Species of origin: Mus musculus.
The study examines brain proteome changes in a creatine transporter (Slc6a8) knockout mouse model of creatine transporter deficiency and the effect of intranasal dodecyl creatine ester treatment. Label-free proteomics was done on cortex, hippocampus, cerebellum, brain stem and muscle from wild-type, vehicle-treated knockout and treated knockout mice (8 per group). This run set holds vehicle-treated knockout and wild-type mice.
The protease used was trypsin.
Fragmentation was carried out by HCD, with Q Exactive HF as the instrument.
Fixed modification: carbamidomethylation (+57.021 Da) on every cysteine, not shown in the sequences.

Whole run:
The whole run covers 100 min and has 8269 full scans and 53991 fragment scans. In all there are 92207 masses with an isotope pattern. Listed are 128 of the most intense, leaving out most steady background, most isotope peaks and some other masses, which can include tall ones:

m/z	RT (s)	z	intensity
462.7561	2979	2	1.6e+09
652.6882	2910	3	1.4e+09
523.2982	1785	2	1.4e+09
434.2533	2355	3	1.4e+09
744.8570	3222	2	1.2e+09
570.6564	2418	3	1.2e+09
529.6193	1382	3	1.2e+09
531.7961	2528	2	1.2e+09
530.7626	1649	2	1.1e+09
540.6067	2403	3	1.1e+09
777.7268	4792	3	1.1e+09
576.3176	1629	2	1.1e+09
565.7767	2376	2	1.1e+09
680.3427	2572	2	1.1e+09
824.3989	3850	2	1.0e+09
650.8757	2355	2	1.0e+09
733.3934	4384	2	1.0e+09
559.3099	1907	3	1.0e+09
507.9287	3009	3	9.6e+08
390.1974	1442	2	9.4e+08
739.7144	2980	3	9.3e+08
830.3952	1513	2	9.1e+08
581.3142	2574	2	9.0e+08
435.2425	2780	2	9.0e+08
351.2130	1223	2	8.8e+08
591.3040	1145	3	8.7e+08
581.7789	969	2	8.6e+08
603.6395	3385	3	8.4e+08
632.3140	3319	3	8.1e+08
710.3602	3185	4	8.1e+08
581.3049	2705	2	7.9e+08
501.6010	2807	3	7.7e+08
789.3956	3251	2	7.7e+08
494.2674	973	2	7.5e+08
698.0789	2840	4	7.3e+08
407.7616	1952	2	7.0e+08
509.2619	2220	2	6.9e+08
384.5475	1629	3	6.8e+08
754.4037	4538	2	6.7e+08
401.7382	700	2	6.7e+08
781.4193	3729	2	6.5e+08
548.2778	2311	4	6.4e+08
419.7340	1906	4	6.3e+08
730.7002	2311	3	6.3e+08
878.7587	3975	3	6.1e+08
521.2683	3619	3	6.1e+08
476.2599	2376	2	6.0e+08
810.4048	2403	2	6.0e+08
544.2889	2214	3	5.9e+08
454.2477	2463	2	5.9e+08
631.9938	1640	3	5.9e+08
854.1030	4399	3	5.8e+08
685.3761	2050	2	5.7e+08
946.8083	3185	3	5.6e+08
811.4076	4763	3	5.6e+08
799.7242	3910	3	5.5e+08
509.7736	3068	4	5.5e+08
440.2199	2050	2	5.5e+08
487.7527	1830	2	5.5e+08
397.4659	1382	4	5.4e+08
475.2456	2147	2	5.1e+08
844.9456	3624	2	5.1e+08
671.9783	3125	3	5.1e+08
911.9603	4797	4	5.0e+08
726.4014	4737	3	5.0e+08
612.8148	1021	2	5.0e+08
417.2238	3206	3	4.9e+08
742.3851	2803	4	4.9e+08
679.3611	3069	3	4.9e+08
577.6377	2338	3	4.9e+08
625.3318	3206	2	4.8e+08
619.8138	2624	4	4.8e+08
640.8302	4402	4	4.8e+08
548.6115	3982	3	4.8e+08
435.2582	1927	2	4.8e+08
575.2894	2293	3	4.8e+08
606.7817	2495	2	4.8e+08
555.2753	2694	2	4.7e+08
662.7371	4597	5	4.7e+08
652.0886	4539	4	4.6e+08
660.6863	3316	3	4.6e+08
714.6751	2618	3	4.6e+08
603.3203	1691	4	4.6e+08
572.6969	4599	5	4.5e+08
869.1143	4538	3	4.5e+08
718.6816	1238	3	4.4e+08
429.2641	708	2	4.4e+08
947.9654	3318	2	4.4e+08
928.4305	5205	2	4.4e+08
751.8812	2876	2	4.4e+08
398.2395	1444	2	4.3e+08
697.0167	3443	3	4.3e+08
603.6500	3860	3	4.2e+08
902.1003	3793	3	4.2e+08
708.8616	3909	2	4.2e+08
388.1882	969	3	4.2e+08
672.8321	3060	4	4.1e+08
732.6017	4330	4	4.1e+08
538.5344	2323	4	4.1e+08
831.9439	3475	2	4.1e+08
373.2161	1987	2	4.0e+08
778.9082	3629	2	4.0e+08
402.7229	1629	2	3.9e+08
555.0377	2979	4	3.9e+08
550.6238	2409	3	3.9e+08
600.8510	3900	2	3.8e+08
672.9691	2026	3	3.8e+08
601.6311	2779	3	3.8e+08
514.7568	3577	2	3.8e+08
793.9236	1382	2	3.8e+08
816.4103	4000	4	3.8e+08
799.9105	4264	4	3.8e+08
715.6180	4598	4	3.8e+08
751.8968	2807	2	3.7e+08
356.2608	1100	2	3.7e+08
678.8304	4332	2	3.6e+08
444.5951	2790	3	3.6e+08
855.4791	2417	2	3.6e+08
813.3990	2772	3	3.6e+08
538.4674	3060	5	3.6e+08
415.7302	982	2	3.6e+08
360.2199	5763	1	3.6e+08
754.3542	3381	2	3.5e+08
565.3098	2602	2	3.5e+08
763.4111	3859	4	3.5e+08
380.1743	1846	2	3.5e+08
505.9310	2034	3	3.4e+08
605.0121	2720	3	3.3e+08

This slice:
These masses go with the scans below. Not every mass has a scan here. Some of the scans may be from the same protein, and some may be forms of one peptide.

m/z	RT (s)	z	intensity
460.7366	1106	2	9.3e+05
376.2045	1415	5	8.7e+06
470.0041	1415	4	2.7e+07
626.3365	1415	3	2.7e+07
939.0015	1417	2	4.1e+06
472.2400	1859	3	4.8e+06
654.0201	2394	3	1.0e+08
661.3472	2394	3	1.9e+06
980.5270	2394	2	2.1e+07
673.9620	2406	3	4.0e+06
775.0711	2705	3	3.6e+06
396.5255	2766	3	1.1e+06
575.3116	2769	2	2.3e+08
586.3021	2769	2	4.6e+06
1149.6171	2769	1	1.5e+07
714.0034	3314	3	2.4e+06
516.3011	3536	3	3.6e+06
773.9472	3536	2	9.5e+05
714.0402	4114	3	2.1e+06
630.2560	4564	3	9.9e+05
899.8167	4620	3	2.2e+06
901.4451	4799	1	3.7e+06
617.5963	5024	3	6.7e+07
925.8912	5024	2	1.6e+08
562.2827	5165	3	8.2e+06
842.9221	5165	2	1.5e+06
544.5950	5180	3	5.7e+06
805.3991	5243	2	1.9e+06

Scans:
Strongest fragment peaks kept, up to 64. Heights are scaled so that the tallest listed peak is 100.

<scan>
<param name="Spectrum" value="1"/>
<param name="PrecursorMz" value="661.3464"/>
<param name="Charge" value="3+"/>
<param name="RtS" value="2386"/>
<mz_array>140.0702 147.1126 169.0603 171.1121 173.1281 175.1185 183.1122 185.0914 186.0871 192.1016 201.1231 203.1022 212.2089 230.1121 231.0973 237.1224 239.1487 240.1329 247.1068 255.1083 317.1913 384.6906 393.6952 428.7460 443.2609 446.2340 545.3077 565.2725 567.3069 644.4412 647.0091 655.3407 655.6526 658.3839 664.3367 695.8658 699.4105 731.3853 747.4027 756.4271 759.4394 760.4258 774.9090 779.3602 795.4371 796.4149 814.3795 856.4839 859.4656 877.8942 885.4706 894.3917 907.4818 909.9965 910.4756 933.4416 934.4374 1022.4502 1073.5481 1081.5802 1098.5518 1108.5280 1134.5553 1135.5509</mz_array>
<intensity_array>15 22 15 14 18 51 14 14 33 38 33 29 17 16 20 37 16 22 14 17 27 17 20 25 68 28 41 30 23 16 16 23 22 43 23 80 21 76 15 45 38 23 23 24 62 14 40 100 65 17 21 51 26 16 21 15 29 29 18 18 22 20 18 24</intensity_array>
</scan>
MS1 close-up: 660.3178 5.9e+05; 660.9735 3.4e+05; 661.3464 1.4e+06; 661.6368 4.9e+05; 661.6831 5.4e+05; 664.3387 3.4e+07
Proposed sequence: unassigned

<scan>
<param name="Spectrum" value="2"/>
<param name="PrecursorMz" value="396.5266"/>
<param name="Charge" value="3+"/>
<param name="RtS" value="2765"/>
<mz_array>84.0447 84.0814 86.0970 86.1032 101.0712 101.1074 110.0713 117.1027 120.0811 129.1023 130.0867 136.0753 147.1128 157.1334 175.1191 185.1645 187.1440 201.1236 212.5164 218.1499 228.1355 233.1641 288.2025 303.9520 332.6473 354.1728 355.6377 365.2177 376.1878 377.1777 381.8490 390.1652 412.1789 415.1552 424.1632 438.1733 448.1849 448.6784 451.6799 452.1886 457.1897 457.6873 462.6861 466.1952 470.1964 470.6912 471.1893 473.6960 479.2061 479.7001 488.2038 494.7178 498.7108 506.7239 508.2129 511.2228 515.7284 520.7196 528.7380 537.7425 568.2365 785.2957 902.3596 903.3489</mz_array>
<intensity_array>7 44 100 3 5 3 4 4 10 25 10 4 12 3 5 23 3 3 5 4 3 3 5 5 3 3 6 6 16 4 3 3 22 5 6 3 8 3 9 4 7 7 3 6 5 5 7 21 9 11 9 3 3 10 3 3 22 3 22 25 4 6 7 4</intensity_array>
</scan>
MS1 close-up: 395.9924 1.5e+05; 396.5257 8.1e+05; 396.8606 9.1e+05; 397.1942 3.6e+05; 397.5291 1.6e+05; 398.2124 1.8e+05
Proposed sequence: LVQEVTDFAK and a calcium ion in place of two protons (+37.947 Da), position not fixed by the fragments
Match probability: 90%
Close rivals: none
From: Albumin (Alb, P07724)
Peak assignments: 84.0447 is imm Q-NH3; 84.0814 is imm K-NH3; 86.0970 is imm L/I; 101.0712 is imm Q; 101.1074 is imm K; 120.0811 is imm F; 129.1023 is y1-H2O; 130.0867 is y1-NH3; 147.1128 is y1; 185.1645 is a2; 201.1236 is y2-NH3; 218.1499 is y2; 228.1355 is int VQ; 365.2177 is y3; 479.2061 is y8-H2O++; 479.7001 is y8-NH3++; 488.2038 is y8++; 508.2129 is b4; 528.7380 is y9-H2O++; 537.7425 is y9++

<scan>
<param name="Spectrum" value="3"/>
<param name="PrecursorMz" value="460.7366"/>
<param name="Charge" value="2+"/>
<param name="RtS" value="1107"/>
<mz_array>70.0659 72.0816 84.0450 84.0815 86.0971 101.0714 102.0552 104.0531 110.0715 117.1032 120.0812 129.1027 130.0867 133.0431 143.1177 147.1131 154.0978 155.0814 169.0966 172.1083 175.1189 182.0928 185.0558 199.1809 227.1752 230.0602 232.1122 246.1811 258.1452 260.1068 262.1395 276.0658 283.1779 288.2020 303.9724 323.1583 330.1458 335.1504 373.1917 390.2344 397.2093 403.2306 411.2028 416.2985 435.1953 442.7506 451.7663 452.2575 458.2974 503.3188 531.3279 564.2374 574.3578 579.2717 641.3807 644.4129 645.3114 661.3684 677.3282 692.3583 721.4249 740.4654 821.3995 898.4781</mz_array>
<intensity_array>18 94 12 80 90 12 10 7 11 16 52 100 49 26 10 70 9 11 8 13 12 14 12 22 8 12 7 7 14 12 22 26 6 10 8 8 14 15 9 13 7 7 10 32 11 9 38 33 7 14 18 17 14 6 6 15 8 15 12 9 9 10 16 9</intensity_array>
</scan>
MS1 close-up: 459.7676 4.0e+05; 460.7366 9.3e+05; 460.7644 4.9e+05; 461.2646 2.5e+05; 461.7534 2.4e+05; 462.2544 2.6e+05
Proposed sequence: unknown

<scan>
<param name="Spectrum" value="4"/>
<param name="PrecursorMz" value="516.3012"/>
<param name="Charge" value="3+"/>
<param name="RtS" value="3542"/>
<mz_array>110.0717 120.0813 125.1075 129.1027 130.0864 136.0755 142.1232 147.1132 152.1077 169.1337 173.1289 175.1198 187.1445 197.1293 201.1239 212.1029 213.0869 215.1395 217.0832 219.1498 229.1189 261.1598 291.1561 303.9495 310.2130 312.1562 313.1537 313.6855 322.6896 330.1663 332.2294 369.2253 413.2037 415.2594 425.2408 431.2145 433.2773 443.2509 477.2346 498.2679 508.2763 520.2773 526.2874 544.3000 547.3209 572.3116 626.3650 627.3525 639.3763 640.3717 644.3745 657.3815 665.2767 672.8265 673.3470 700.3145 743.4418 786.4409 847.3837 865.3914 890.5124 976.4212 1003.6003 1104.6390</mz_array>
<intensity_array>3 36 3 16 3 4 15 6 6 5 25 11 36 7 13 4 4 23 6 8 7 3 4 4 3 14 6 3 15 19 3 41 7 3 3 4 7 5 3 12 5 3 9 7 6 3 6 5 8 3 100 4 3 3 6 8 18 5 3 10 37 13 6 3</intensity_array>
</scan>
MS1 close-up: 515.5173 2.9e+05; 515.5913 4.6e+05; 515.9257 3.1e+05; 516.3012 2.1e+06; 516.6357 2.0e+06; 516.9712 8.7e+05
Proposed sequence: LTLDTIFVPNTGKK
Match probability: 98%
Close rivals: none
From: Non-selective voltage-gated ion channel VDAC3 (Vdac3, Q60931)
Peak assignments: 120.0813 is imm F; 129.1027 is y1-H2O; 130.0864 is y1-NH3; 147.1132 is y1; 187.1445 is a2; 197.1293 is b2-H2O; 201.1239 is int LD-CO; 212.1029 is int PN; 215.1395 is b2; 217.0832 is int DT; 229.1189 is int LD; 261.1598 is int IF; 310.2130 is b3-H2O; 312.1562 is int TLD-H2O; 313.1537 is int PNT; 313.6855 is y6-H2O++; 322.6896 is y6++; 330.1663 is int TLD; 332.2294 is y3; 415.2594 is a4; 425.2408 is b4-H2O; 431.2145 is int TLDT; 433.2773 is y4; 443.2509 is b4; 477.2346 is int DTIF; 498.2679 is int PNTGK; 526.2874 is b5-H2O; 544.3000 is b5; 547.3209 is y5; 626.3650 is y6-H2O; 627.3525 is y6-NH3; 639.3763 is b6-H2O; 644.3745 is y6; 657.3815 is b6; 743.4418 is y7; 786.4409 is b7-H2O; 890.5124 is y8; 1003.6003 is y9; 1104.6390 is y10

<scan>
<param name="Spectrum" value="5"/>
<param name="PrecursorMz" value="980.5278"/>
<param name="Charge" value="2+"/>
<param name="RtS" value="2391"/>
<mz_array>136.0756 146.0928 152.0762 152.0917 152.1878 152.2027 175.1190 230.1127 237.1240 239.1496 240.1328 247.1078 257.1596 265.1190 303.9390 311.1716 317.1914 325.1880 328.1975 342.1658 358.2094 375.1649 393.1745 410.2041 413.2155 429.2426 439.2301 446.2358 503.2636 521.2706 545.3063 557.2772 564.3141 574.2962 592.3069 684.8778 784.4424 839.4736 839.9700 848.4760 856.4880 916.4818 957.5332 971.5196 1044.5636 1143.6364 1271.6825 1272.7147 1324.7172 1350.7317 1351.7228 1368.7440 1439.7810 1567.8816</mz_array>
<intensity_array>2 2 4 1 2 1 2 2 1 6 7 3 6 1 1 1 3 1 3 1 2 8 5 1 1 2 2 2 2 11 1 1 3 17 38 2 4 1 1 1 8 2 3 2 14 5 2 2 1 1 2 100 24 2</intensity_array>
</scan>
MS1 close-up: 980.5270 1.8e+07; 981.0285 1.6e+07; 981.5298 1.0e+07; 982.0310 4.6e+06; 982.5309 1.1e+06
Proposed sequence: YTQKAPQVSTPTLVEAAR
Match probability: 99%
Close rivals: none
From: Albumin (Alb, P07724)
Peak assignments: 136.0756 is imm Y; 175.1190 is y1; 230.1127 is int TQ; 237.1240 is a2; 247.1078 is b2-H2O; 257.1596 is int QK; 265.1190 is b2; 317.1914 is y3; 325.1880 is int PQV; 328.1975 is int QKA; 358.2094 is int TQK; 375.1649 is b3-H2O; 393.1745 is b3; 429.2426 is int TQKA; 446.2358 is y4; 503.2636 is b4-H2O; 521.2706 is b4; 545.3063 is y5; 564.3141 is a5; 574.2962 is b5-H2O; 592.3069 is b5; 684.8778 is y13++; 784.4424 is y15++; 839.4736 is y8-NH3; 839.9700 is y16-NH3++; 848.4760 is y16++; 856.4880 is y8; 916.4818 is b8; 957.5332 is y9; 971.5196 is prec-H2O++; 1044.5636 is y10; 1143.6364 is y11; 1271.6825 is y12; 1350.7317 is y13-H2O; 1351.7228 is y13-NH3; 1368.7440 is y13; 1439.7810 is y14; 1567.8816 is y15

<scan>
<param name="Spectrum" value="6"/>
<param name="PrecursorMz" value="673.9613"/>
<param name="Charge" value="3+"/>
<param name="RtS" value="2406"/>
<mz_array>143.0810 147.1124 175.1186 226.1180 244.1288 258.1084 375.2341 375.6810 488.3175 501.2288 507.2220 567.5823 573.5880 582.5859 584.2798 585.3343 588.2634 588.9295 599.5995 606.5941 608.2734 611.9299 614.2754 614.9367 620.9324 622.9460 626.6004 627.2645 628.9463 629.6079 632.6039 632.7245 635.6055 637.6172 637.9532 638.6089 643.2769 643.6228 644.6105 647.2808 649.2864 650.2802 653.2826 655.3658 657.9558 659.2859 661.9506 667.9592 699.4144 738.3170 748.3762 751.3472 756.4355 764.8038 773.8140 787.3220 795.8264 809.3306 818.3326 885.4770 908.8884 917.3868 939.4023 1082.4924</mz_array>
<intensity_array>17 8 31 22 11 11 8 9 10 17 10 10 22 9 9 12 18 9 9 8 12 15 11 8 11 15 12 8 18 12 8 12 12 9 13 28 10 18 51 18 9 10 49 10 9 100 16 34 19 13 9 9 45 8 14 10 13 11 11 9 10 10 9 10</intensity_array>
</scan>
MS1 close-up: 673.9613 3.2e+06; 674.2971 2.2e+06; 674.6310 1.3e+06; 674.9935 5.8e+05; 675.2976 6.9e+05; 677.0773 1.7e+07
Proposed sequence: AADKDTCFSTEGPNLVTR with a calcium ion in place of two protons (+37.947 Da); the site is not settled
Match probability: 40%
Close rivals: none
From: Albumin (Alb, P07724), if the peptide is right
Peak assignments: 143.0810 is b2; 175.1186 is y1; 258.1084 is b3; 375.2341 is y3; 488.3175 is y4; 501.2288 is b5; 585.3343 is y5-NH3; 588.2634 is y15+++; 626.6004 is y16+++; 632.7245 is b11++; 650.2802 is y17+++; 667.9592 is prec-H2O+++; 699.4144 is y6; 756.4355 is y7; 809.3306 is y14-NH3++; 939.4023 is y16++

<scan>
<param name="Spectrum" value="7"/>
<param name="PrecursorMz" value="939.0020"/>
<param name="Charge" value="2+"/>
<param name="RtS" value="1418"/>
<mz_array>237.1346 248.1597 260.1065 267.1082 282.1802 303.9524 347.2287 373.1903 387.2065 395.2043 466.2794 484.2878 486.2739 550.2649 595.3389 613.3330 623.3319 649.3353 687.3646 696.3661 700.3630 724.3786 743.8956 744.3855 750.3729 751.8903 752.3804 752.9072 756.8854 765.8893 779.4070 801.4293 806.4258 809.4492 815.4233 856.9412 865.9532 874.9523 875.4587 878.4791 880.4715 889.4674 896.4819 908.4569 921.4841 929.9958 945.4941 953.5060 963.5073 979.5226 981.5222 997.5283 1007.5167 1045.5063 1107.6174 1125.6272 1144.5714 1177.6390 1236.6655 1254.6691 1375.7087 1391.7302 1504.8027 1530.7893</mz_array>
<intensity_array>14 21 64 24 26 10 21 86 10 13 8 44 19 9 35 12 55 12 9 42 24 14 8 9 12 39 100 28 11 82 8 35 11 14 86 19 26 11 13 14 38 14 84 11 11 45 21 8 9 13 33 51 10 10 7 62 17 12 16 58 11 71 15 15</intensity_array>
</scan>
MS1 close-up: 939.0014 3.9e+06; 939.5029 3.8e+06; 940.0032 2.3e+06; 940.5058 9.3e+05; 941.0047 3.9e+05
Proposed sequence: VCLLHEKTPVSEHVTK
Match probability: 99%
Close rivals: none
From: Albumin (Alb, P07724)
Peak assignments: 237.1346 is int HV; 248.1597 is y2; 260.1065 is b2; 267.1082 is int HE; 347.2287 is y3; 373.1903 is b3; 387.2065 is int CLL; 395.2043 is int HEK; 466.2794 is y4-H2O; 484.2878 is y4; 486.2739 is b4; 550.2649 is int PVSEH; 595.3389 is a5; 613.3330 is y5; 623.3319 is b5; 687.3646 is y12-H2O++; 696.3661 is y12++; 700.3630 is y6; 724.3786 is a6; 743.8956 is y13-H2O++; 752.3804 is b6; 752.9072 is y13++; 756.8854 is b13-H2O++; 765.8893 is b13++; 806.4258 is b14-H2O++; 809.4492 is y14++; 815.4233 is b14++; 856.9412 is b15-H2O++; 865.9532 is b15++; 878.4791 is y8-H2O; 880.4715 is b7; 889.4674 is y15++; 896.4819 is y8; 929.9958 is prec-H2O++; 963.5073 is b8-H2O; 979.5226 is y9-H2O; 981.5222 is b8; 997.5283 is y9; 1107.6174 is y10-H2O; 1125.6272 is y10; 1177.6390 is b10; 1236.6655 is y11-H2O; 1254.6691 is y11; 1375.7087 is b12-H2O; 1391.7302 is y12; 1504.8027 is y13; 1530.7893 is b13

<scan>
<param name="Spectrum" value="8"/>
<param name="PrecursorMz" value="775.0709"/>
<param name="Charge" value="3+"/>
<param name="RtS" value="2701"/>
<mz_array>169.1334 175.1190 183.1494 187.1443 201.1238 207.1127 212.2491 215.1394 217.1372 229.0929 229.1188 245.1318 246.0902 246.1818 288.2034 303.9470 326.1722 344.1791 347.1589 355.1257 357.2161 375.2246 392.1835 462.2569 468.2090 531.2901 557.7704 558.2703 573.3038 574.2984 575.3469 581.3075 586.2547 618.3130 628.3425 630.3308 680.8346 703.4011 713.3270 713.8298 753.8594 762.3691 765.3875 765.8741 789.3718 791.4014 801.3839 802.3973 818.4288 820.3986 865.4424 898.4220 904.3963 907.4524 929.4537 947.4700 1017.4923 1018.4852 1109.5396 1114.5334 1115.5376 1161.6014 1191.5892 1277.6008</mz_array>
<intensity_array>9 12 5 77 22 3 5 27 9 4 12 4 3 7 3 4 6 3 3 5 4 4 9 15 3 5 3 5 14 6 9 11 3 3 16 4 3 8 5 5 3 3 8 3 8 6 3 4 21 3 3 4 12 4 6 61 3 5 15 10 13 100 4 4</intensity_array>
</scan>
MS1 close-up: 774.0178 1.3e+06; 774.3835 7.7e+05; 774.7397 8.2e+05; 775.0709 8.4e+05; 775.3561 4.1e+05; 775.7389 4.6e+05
Proposed sequence: no confident match

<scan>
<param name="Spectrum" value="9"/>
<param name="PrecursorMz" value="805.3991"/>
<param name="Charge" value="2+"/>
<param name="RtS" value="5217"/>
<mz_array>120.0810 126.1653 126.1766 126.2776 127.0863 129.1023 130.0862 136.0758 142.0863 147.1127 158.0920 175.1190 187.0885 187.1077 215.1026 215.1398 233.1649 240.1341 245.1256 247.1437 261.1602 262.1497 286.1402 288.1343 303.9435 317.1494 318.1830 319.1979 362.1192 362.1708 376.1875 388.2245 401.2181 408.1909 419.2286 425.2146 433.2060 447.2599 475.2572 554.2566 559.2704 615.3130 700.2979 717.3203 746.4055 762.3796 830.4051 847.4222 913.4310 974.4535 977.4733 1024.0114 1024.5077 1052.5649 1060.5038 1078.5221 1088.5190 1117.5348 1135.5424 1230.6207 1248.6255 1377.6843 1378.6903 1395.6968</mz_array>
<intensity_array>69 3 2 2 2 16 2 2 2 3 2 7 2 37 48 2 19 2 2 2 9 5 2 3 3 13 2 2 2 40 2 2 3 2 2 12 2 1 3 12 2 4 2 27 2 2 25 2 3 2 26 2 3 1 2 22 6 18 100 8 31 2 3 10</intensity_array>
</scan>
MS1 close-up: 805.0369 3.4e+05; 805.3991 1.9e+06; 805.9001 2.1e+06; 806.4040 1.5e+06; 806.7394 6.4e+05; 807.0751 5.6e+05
Proposed sequence: DVFLGTFLYEYSR
Match probability: 99%
Close rivals: none
From: Albumin (Alb, P07724)
Peak assignments: 120.0810 is imm F; 136.0758 is imm Y; 158.0920 is y1-NH3; 175.1190 is y1; 187.1077 is a2; 215.1026 is b2; 233.1649 is int FL-CO; 245.1256 is y2-NH3; 247.1437 is int VF; 261.1602 is int FL; 262.1497 is y2; 318.1830 is int FLG; 362.1708 is b3; 408.1909 is y3-NH3; 419.2286 is int FLGT; 425.2146 is y3; 447.2599 is a4; 475.2572 is b4; 554.2566 is y4; 559.2704 is y9-H2O++; 615.3130 is b6-H2O; 700.2979 is y5-NH3; 717.3203 is y5; 762.3796 is b7-H2O; 830.4051 is y6; 977.4733 is y7; 1060.5038 is y8-H2O; 1078.5221 is y8; 1117.5348 is y9-H2O; 1135.5424 is y9; 1230.6207 is y10-H2O; 1248.6255 is y10; 1377.6843 is y11-H2O; 1378.6903 is y11-H2O isotope; 1395.6968 is y11

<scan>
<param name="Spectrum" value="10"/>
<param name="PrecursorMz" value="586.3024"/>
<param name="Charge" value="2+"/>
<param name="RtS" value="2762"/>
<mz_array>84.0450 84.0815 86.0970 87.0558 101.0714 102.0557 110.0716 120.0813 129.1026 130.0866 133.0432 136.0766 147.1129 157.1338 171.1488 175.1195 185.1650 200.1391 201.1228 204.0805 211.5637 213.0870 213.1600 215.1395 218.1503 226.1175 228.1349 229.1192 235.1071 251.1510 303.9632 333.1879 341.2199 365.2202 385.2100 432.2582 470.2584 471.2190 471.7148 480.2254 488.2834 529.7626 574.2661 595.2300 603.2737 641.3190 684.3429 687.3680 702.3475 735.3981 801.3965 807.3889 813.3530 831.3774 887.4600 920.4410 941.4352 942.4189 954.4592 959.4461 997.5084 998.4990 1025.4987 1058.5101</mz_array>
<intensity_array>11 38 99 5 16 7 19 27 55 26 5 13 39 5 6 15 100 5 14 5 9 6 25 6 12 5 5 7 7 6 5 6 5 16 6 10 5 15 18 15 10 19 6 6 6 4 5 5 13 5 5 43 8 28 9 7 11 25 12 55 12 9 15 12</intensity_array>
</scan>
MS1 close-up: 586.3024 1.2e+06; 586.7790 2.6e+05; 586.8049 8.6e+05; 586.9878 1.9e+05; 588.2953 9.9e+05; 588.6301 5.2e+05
Compared with scan 2, this peptide measures about 15.97 Da lighter. Recurring here: scan 2's y1, y2 and y3. Shifted by that mass, divided by the ion's charge: that scan's y8++ to 480.2254, y9++ to 529.7626.
Proposed sequence: LVQEVTDFAK + a sodium ion in place of a proton (+21.982 Da) (site open)
Match probability: 90%
Close rivals: none
From: Albumin (Alb, P07724)
Peak assignments: 84.0450 is imm E-H2O; 84.0815 is imm K-NH3; 86.0970 is imm L/I; 101.0714 is imm Q; 102.0557 is imm E; 120.0813 is imm F; 129.1026 is y1-H2O; 130.0866 is y1-NH3; 147.1129 is y1; 185.1650 is a2; 200.1391 is y2-H2O; 201.1228 is y2-NH3; 213.1600 is b2; 218.1503 is y2; 228.1349 is int VQ; 229.1192 is int EV; 341.2199 is b3; 365.2202 is y3; 470.2584 is b4; 471.2190 is y8-H2O++; 471.7148 is y8-NH3++; 480.2254 is y8++; 529.7626 is y9++; 603.2737 is y5; 684.3429 is y6-H2O; 702.3475 is y6; 807.3889 is b7; 831.3774 is y7; 941.4352 is y8-H2O; 942.4189 is y8-NH3; 954.4592 is b8; 959.4461 is y8; 1025.4987 is b9; 1058.5101 is y9

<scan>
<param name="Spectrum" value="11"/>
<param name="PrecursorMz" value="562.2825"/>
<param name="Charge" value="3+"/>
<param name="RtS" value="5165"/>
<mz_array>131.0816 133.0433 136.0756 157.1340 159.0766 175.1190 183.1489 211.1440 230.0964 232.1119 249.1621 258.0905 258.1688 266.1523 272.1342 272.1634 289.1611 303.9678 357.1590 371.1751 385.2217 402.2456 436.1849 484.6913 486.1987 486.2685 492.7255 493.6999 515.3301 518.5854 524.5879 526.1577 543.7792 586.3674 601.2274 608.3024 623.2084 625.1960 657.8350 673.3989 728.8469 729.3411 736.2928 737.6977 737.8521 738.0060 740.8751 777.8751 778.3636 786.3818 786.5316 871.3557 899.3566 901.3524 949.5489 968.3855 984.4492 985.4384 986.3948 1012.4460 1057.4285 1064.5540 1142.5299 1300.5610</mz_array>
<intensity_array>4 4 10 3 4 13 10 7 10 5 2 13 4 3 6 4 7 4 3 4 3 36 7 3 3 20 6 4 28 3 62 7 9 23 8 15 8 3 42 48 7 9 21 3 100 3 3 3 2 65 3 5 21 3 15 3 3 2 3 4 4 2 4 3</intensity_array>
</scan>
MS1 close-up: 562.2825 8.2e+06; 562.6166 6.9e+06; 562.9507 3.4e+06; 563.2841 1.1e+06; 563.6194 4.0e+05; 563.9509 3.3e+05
Proposed sequence: LPCVEDYLSAILNR with a sodium ion in place of a proton (+21.982 Da) (unlocalised)
Match probability: 90%
Close rivals: none
From: Albumin (Alb, P07724)
Peak assignments: 131.0816 is int SA-CO; 133.0433 is imm C(cam); 136.0756 is imm Y; 159.0766 is int SA; 175.1190 is y1; 183.1489 is a2; 211.1440 is b2; 230.0964 is int PC-CO; 258.0905 is int PC; 258.1688 is y4++; 272.1342 is y2-NH3; 289.1611 is y2; 357.1590 is int PCV; 371.1751 is b3; 385.2217 is y3-NH3; 402.2456 is y3; 486.1987 is int PCVE; 515.3301 is y4; 524.5879 is y13+++; 526.1577 is int CVED[+21.9819]; 543.7792 is y9++; 586.3674 is y5; 608.3024 is y10++; 623.2084 is int PCVED[+21.9819]; 657.8350 is y11++; 673.3989 is y6; 728.8469 is y12-H2O++; 729.3411 is y12-NH3++; 736.2928 is b6; 737.8521 is y12++; 786.3818 is y13++; 899.3566 is b7; 949.5489 is y8; 984.4492 is a8; 1012.4460 is b8

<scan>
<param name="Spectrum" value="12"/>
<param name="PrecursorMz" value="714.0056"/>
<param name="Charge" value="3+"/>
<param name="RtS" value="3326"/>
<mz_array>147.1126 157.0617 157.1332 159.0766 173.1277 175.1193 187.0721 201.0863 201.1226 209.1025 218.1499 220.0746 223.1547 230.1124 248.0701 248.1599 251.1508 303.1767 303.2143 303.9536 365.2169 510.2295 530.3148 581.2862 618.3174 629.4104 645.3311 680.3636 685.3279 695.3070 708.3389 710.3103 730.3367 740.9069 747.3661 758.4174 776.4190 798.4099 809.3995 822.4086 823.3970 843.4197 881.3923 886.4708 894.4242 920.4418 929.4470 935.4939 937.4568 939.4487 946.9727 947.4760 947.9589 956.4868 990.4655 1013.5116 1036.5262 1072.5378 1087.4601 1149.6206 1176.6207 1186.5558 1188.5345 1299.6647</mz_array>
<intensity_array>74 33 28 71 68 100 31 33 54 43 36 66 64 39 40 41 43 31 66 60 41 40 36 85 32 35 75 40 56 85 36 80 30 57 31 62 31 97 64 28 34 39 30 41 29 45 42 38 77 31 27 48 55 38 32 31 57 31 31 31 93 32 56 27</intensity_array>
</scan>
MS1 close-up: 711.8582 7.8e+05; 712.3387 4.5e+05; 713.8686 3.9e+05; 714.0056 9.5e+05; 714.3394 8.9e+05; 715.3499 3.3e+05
Against scan 2, the neutral mass is about 952.44 Da heavier. Shared peaks include scan 2's y1, y2 and y3.
Proposed sequence: CSYDEHAKLVQEVTDFAK
Match probability: 99%
Close rivals: none
From: Albumin (Alb, P07724)
Peak assignments: 147.1126 is y1; 201.1226 is y2-NH3; 218.1499 is y2; 220.0746 is a2; 248.0701 is b2; 365.2169 is y3; 581.2862 is y5; 680.3636 is y6; 708.3389 is prec-NH3+++; 809.3995 is y7; 920.4418 is y8-NH3; 937.4568 is y8; 946.9727 is y16++; 947.4760 is y16++ isotope; 1036.5262 is y9; 1087.4601 is b9-NH3; 1149.6206 is y10

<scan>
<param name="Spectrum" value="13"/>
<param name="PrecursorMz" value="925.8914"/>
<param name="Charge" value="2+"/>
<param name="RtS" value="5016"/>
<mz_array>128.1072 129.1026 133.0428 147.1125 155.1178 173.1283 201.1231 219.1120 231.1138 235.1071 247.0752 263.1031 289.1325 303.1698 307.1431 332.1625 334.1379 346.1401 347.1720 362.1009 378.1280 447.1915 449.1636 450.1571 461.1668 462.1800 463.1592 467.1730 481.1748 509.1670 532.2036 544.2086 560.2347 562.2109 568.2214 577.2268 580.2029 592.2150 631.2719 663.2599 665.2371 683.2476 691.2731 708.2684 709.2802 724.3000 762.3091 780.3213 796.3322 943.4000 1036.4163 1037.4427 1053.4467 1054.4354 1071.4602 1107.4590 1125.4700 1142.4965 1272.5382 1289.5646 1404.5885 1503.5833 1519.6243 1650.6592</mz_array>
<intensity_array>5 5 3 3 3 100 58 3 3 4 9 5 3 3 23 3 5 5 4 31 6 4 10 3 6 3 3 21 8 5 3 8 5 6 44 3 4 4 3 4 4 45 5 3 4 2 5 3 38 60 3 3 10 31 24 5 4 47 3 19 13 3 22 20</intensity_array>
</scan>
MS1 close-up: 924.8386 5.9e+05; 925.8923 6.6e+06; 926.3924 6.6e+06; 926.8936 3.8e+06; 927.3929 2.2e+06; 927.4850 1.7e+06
Proposed sequence: TVMDDFAQFLDTCCK
Match probability: 99%
Close rivals: none
From: Albumin (Alb, P07724)
Peak assignments: 129.1026 is y1-H2O; 133.0428 is imm C(cam); 147.1125 is y1; 173.1283 is a2; 201.1231 is b2; 219.1120 is int FA; 231.1138 is int VM; 235.1071 is int DF-CO; 247.0752 is int MD; 263.1031 is int DF; 289.1325 is y2-H2O; 307.1431 is y2; 332.1625 is b3; 334.1379 is int DFA; 346.1401 is int VMD; 347.1720 is int FAQ; 362.1009 is int MDD; 378.1280 is int DDF; 447.1915 is b4; 449.1636 is y3-H2O; 461.1668 is int VMDD; 467.1730 is y3; 509.1670 is int MDDF; 544.2086 is b5-H2O; 568.2214 is y4; 665.2371 is y5-H2O; 683.2476 is y5; 691.2731 is b6-H2O; 709.2802 is b6; 762.3091 is b7-H2O; 780.3213 is b7; 796.3322 is y6; 943.4000 is y7; 1037.4427 is b9-H2O; 1053.4467 is y8-H2O; 1054.4354 is y8-NH3; 1071.4602 is y8; 1125.4700 is y9-NH3; 1142.4965 is y9; 1272.5382 is y10-NH3; 1289.5646 is y10; 1404.5885 is y11; 1519.6243 is y12; 1650.6592 is y13

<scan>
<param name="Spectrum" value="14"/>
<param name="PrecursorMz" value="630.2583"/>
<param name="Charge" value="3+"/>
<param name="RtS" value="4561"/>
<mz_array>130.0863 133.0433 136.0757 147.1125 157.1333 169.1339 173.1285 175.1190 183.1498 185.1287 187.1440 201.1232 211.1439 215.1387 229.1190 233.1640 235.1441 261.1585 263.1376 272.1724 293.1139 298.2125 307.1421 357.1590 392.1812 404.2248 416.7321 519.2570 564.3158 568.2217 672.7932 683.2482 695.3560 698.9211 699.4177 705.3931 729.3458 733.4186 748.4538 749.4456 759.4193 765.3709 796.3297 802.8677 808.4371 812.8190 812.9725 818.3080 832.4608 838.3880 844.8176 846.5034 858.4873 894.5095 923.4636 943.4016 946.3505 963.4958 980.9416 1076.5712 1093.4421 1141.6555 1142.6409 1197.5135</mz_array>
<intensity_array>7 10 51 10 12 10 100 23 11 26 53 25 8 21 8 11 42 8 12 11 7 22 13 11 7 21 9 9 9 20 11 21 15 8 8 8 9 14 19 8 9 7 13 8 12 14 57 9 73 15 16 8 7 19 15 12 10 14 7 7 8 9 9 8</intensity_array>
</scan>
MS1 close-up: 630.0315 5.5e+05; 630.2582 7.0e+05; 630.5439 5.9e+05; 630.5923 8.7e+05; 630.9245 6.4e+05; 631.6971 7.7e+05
Proposed sequence: no reliable match

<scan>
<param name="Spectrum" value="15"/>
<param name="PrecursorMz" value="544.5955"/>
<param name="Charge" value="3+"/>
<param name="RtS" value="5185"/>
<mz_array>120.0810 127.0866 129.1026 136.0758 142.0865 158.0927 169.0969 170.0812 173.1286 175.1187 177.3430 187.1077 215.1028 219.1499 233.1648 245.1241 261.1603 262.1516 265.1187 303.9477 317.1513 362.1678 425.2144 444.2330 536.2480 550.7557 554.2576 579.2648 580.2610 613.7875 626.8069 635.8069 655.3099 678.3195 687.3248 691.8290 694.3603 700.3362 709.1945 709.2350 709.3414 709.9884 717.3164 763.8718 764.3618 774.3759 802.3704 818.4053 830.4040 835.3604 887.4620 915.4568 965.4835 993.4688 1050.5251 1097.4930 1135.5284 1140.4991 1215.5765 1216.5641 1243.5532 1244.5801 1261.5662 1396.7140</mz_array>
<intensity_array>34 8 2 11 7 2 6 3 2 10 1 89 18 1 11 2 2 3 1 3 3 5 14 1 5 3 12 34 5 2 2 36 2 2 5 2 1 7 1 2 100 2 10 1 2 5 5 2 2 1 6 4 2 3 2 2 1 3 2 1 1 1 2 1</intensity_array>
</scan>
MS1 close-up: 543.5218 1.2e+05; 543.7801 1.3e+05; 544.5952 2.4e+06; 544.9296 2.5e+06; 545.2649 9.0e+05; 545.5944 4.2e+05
Proposed sequence: no confident match

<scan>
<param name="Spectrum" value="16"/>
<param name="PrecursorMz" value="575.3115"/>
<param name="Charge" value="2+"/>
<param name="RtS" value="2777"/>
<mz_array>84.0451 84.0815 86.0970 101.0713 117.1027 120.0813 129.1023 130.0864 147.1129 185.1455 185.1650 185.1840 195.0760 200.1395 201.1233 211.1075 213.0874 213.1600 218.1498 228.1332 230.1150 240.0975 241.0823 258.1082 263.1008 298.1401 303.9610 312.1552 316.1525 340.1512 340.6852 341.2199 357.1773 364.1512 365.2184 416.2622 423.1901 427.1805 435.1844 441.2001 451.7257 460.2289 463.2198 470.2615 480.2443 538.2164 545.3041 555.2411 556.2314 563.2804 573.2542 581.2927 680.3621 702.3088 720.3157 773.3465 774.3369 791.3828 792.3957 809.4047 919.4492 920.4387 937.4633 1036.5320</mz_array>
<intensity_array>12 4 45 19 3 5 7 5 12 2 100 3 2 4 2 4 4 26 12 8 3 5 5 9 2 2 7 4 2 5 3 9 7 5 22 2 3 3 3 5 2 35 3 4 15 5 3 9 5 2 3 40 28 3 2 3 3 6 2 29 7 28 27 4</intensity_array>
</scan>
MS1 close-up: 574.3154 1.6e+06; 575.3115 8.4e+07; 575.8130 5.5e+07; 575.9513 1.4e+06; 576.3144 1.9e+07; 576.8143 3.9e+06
Compared with scan 10, this peptide measures about 21.98 Da lighter. The peaks in common include that scan's b2, b3, b4, y1, y2 and y3. Moved by the same mass: that scan's y5 to 581.2927, y6 to 680.3621, y7 to 809.4047, y8 to 937.4633, y9 to 1036.5320.
Proposed sequence: LVQEVTDFAK
Match probability: 99%
Close rivals: none
From: Albumin (Alb, P07724)
Peak assignments: 84.0451 is imm E-H2O; 84.0815 is imm K-NH3; 86.0970 is imm L/I; 101.0713 is imm Q; 120.0813 is imm F; 129.1023 is y1-H2O; 130.0864 is y1-NH3; 147.1129 is y1; 185.1650 is a2; 200.1395 is y2-H2O; 201.1233 is y2-NH3; 213.1600 is b2; 218.1498 is y2; 228.1332 is int VQ; 230.1150 is int QE-CO; 240.0975 is int QE-H2O; 258.1082 is int QE; 263.1008 is int DF; 298.1401 is int VTD-H2O; 316.1525 is int VTD; 340.6852 is y6++; 341.2199 is b3; 357.1773 is int VQE; 364.1512 is int TDF; 365.2184 is y3; 435.1844 is int TDFA; 460.2289 is y8-H2O++; 463.2198 is y4-NH3; 470.2615 is b4; 480.2443 is y4; 563.2804 is y5-H2O; 581.2927 is y5; 680.3621 is y6; 809.4047 is y7; 919.4492 is y8-H2O; 920.4387 is y8-NH3; 937.4633 is y8; 1036.5320 is y9

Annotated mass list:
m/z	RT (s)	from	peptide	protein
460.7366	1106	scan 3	unknown	-
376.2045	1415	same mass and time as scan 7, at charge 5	VCLLHEKTPVSEHVTK	Alb
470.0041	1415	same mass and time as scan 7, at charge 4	VCLLHEKTPVSEHVTK	Alb
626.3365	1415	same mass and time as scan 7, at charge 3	VCLLHEKTPVSEHVTK	Alb
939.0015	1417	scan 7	VCLLHEKTPVSEHVTK	Alb
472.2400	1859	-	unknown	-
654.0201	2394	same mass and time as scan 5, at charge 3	YTQKAPQVSTPTLVEAAR	Alb
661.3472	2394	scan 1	unknown	-
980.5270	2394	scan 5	YTQKAPQVSTPTLVEAAR	Alb
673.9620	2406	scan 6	AADKDTCFSTEGPNLVTR plus a calcium ion in place of two protons (+37.947 Da), site not determined (only a guess)	Alb, if the peptide is right
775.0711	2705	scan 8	unknown	-
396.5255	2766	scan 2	LVQEVTDFAK with a calcium ion in place of two protons (+37.947 Da) (unlocalised)	Alb
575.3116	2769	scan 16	LVQEVTDFAK	Alb
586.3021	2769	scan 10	LVQEVTDFAK with a sodium ion in place of a proton (+21.982 Da) (unlocalised)	Alb
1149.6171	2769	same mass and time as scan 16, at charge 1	LVQEVTDFAK	Alb
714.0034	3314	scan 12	CSYDEHAKLVQEVTDFAK	Alb
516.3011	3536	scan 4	LTLDTIFVPNTGKK	Vdac3
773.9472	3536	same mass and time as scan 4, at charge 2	LTLDTIFVPNTGKK	Vdac3
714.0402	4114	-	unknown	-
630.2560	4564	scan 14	unknown	-
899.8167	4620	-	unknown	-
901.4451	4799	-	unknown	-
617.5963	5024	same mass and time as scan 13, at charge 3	TVMDDFAQFLDTCCK	Alb
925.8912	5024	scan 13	TVMDDFAQFLDTCCK	Alb
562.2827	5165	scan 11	LPCVEDYLSAILNR plus a sodium ion in place of a proton (+21.982 Da), site not determined	Alb
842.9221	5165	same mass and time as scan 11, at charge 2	LPCVEDYLSAILNR plus a sodium ion in place of a proton (+21.982 Da), site not determined	Alb
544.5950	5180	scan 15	unknown	-
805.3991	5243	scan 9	DVFLGTFLYEYSR	Alb

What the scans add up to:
- Scans 2, 5, 7, 9, 10, 11, 12, 13 and 16: 7 peptides of Albumin (Alb, P07724). These scans cover residues 58-75, 348-360, 435-452, 470-499 and 570-584 of its 608 residues. Scan 6 may belong here too.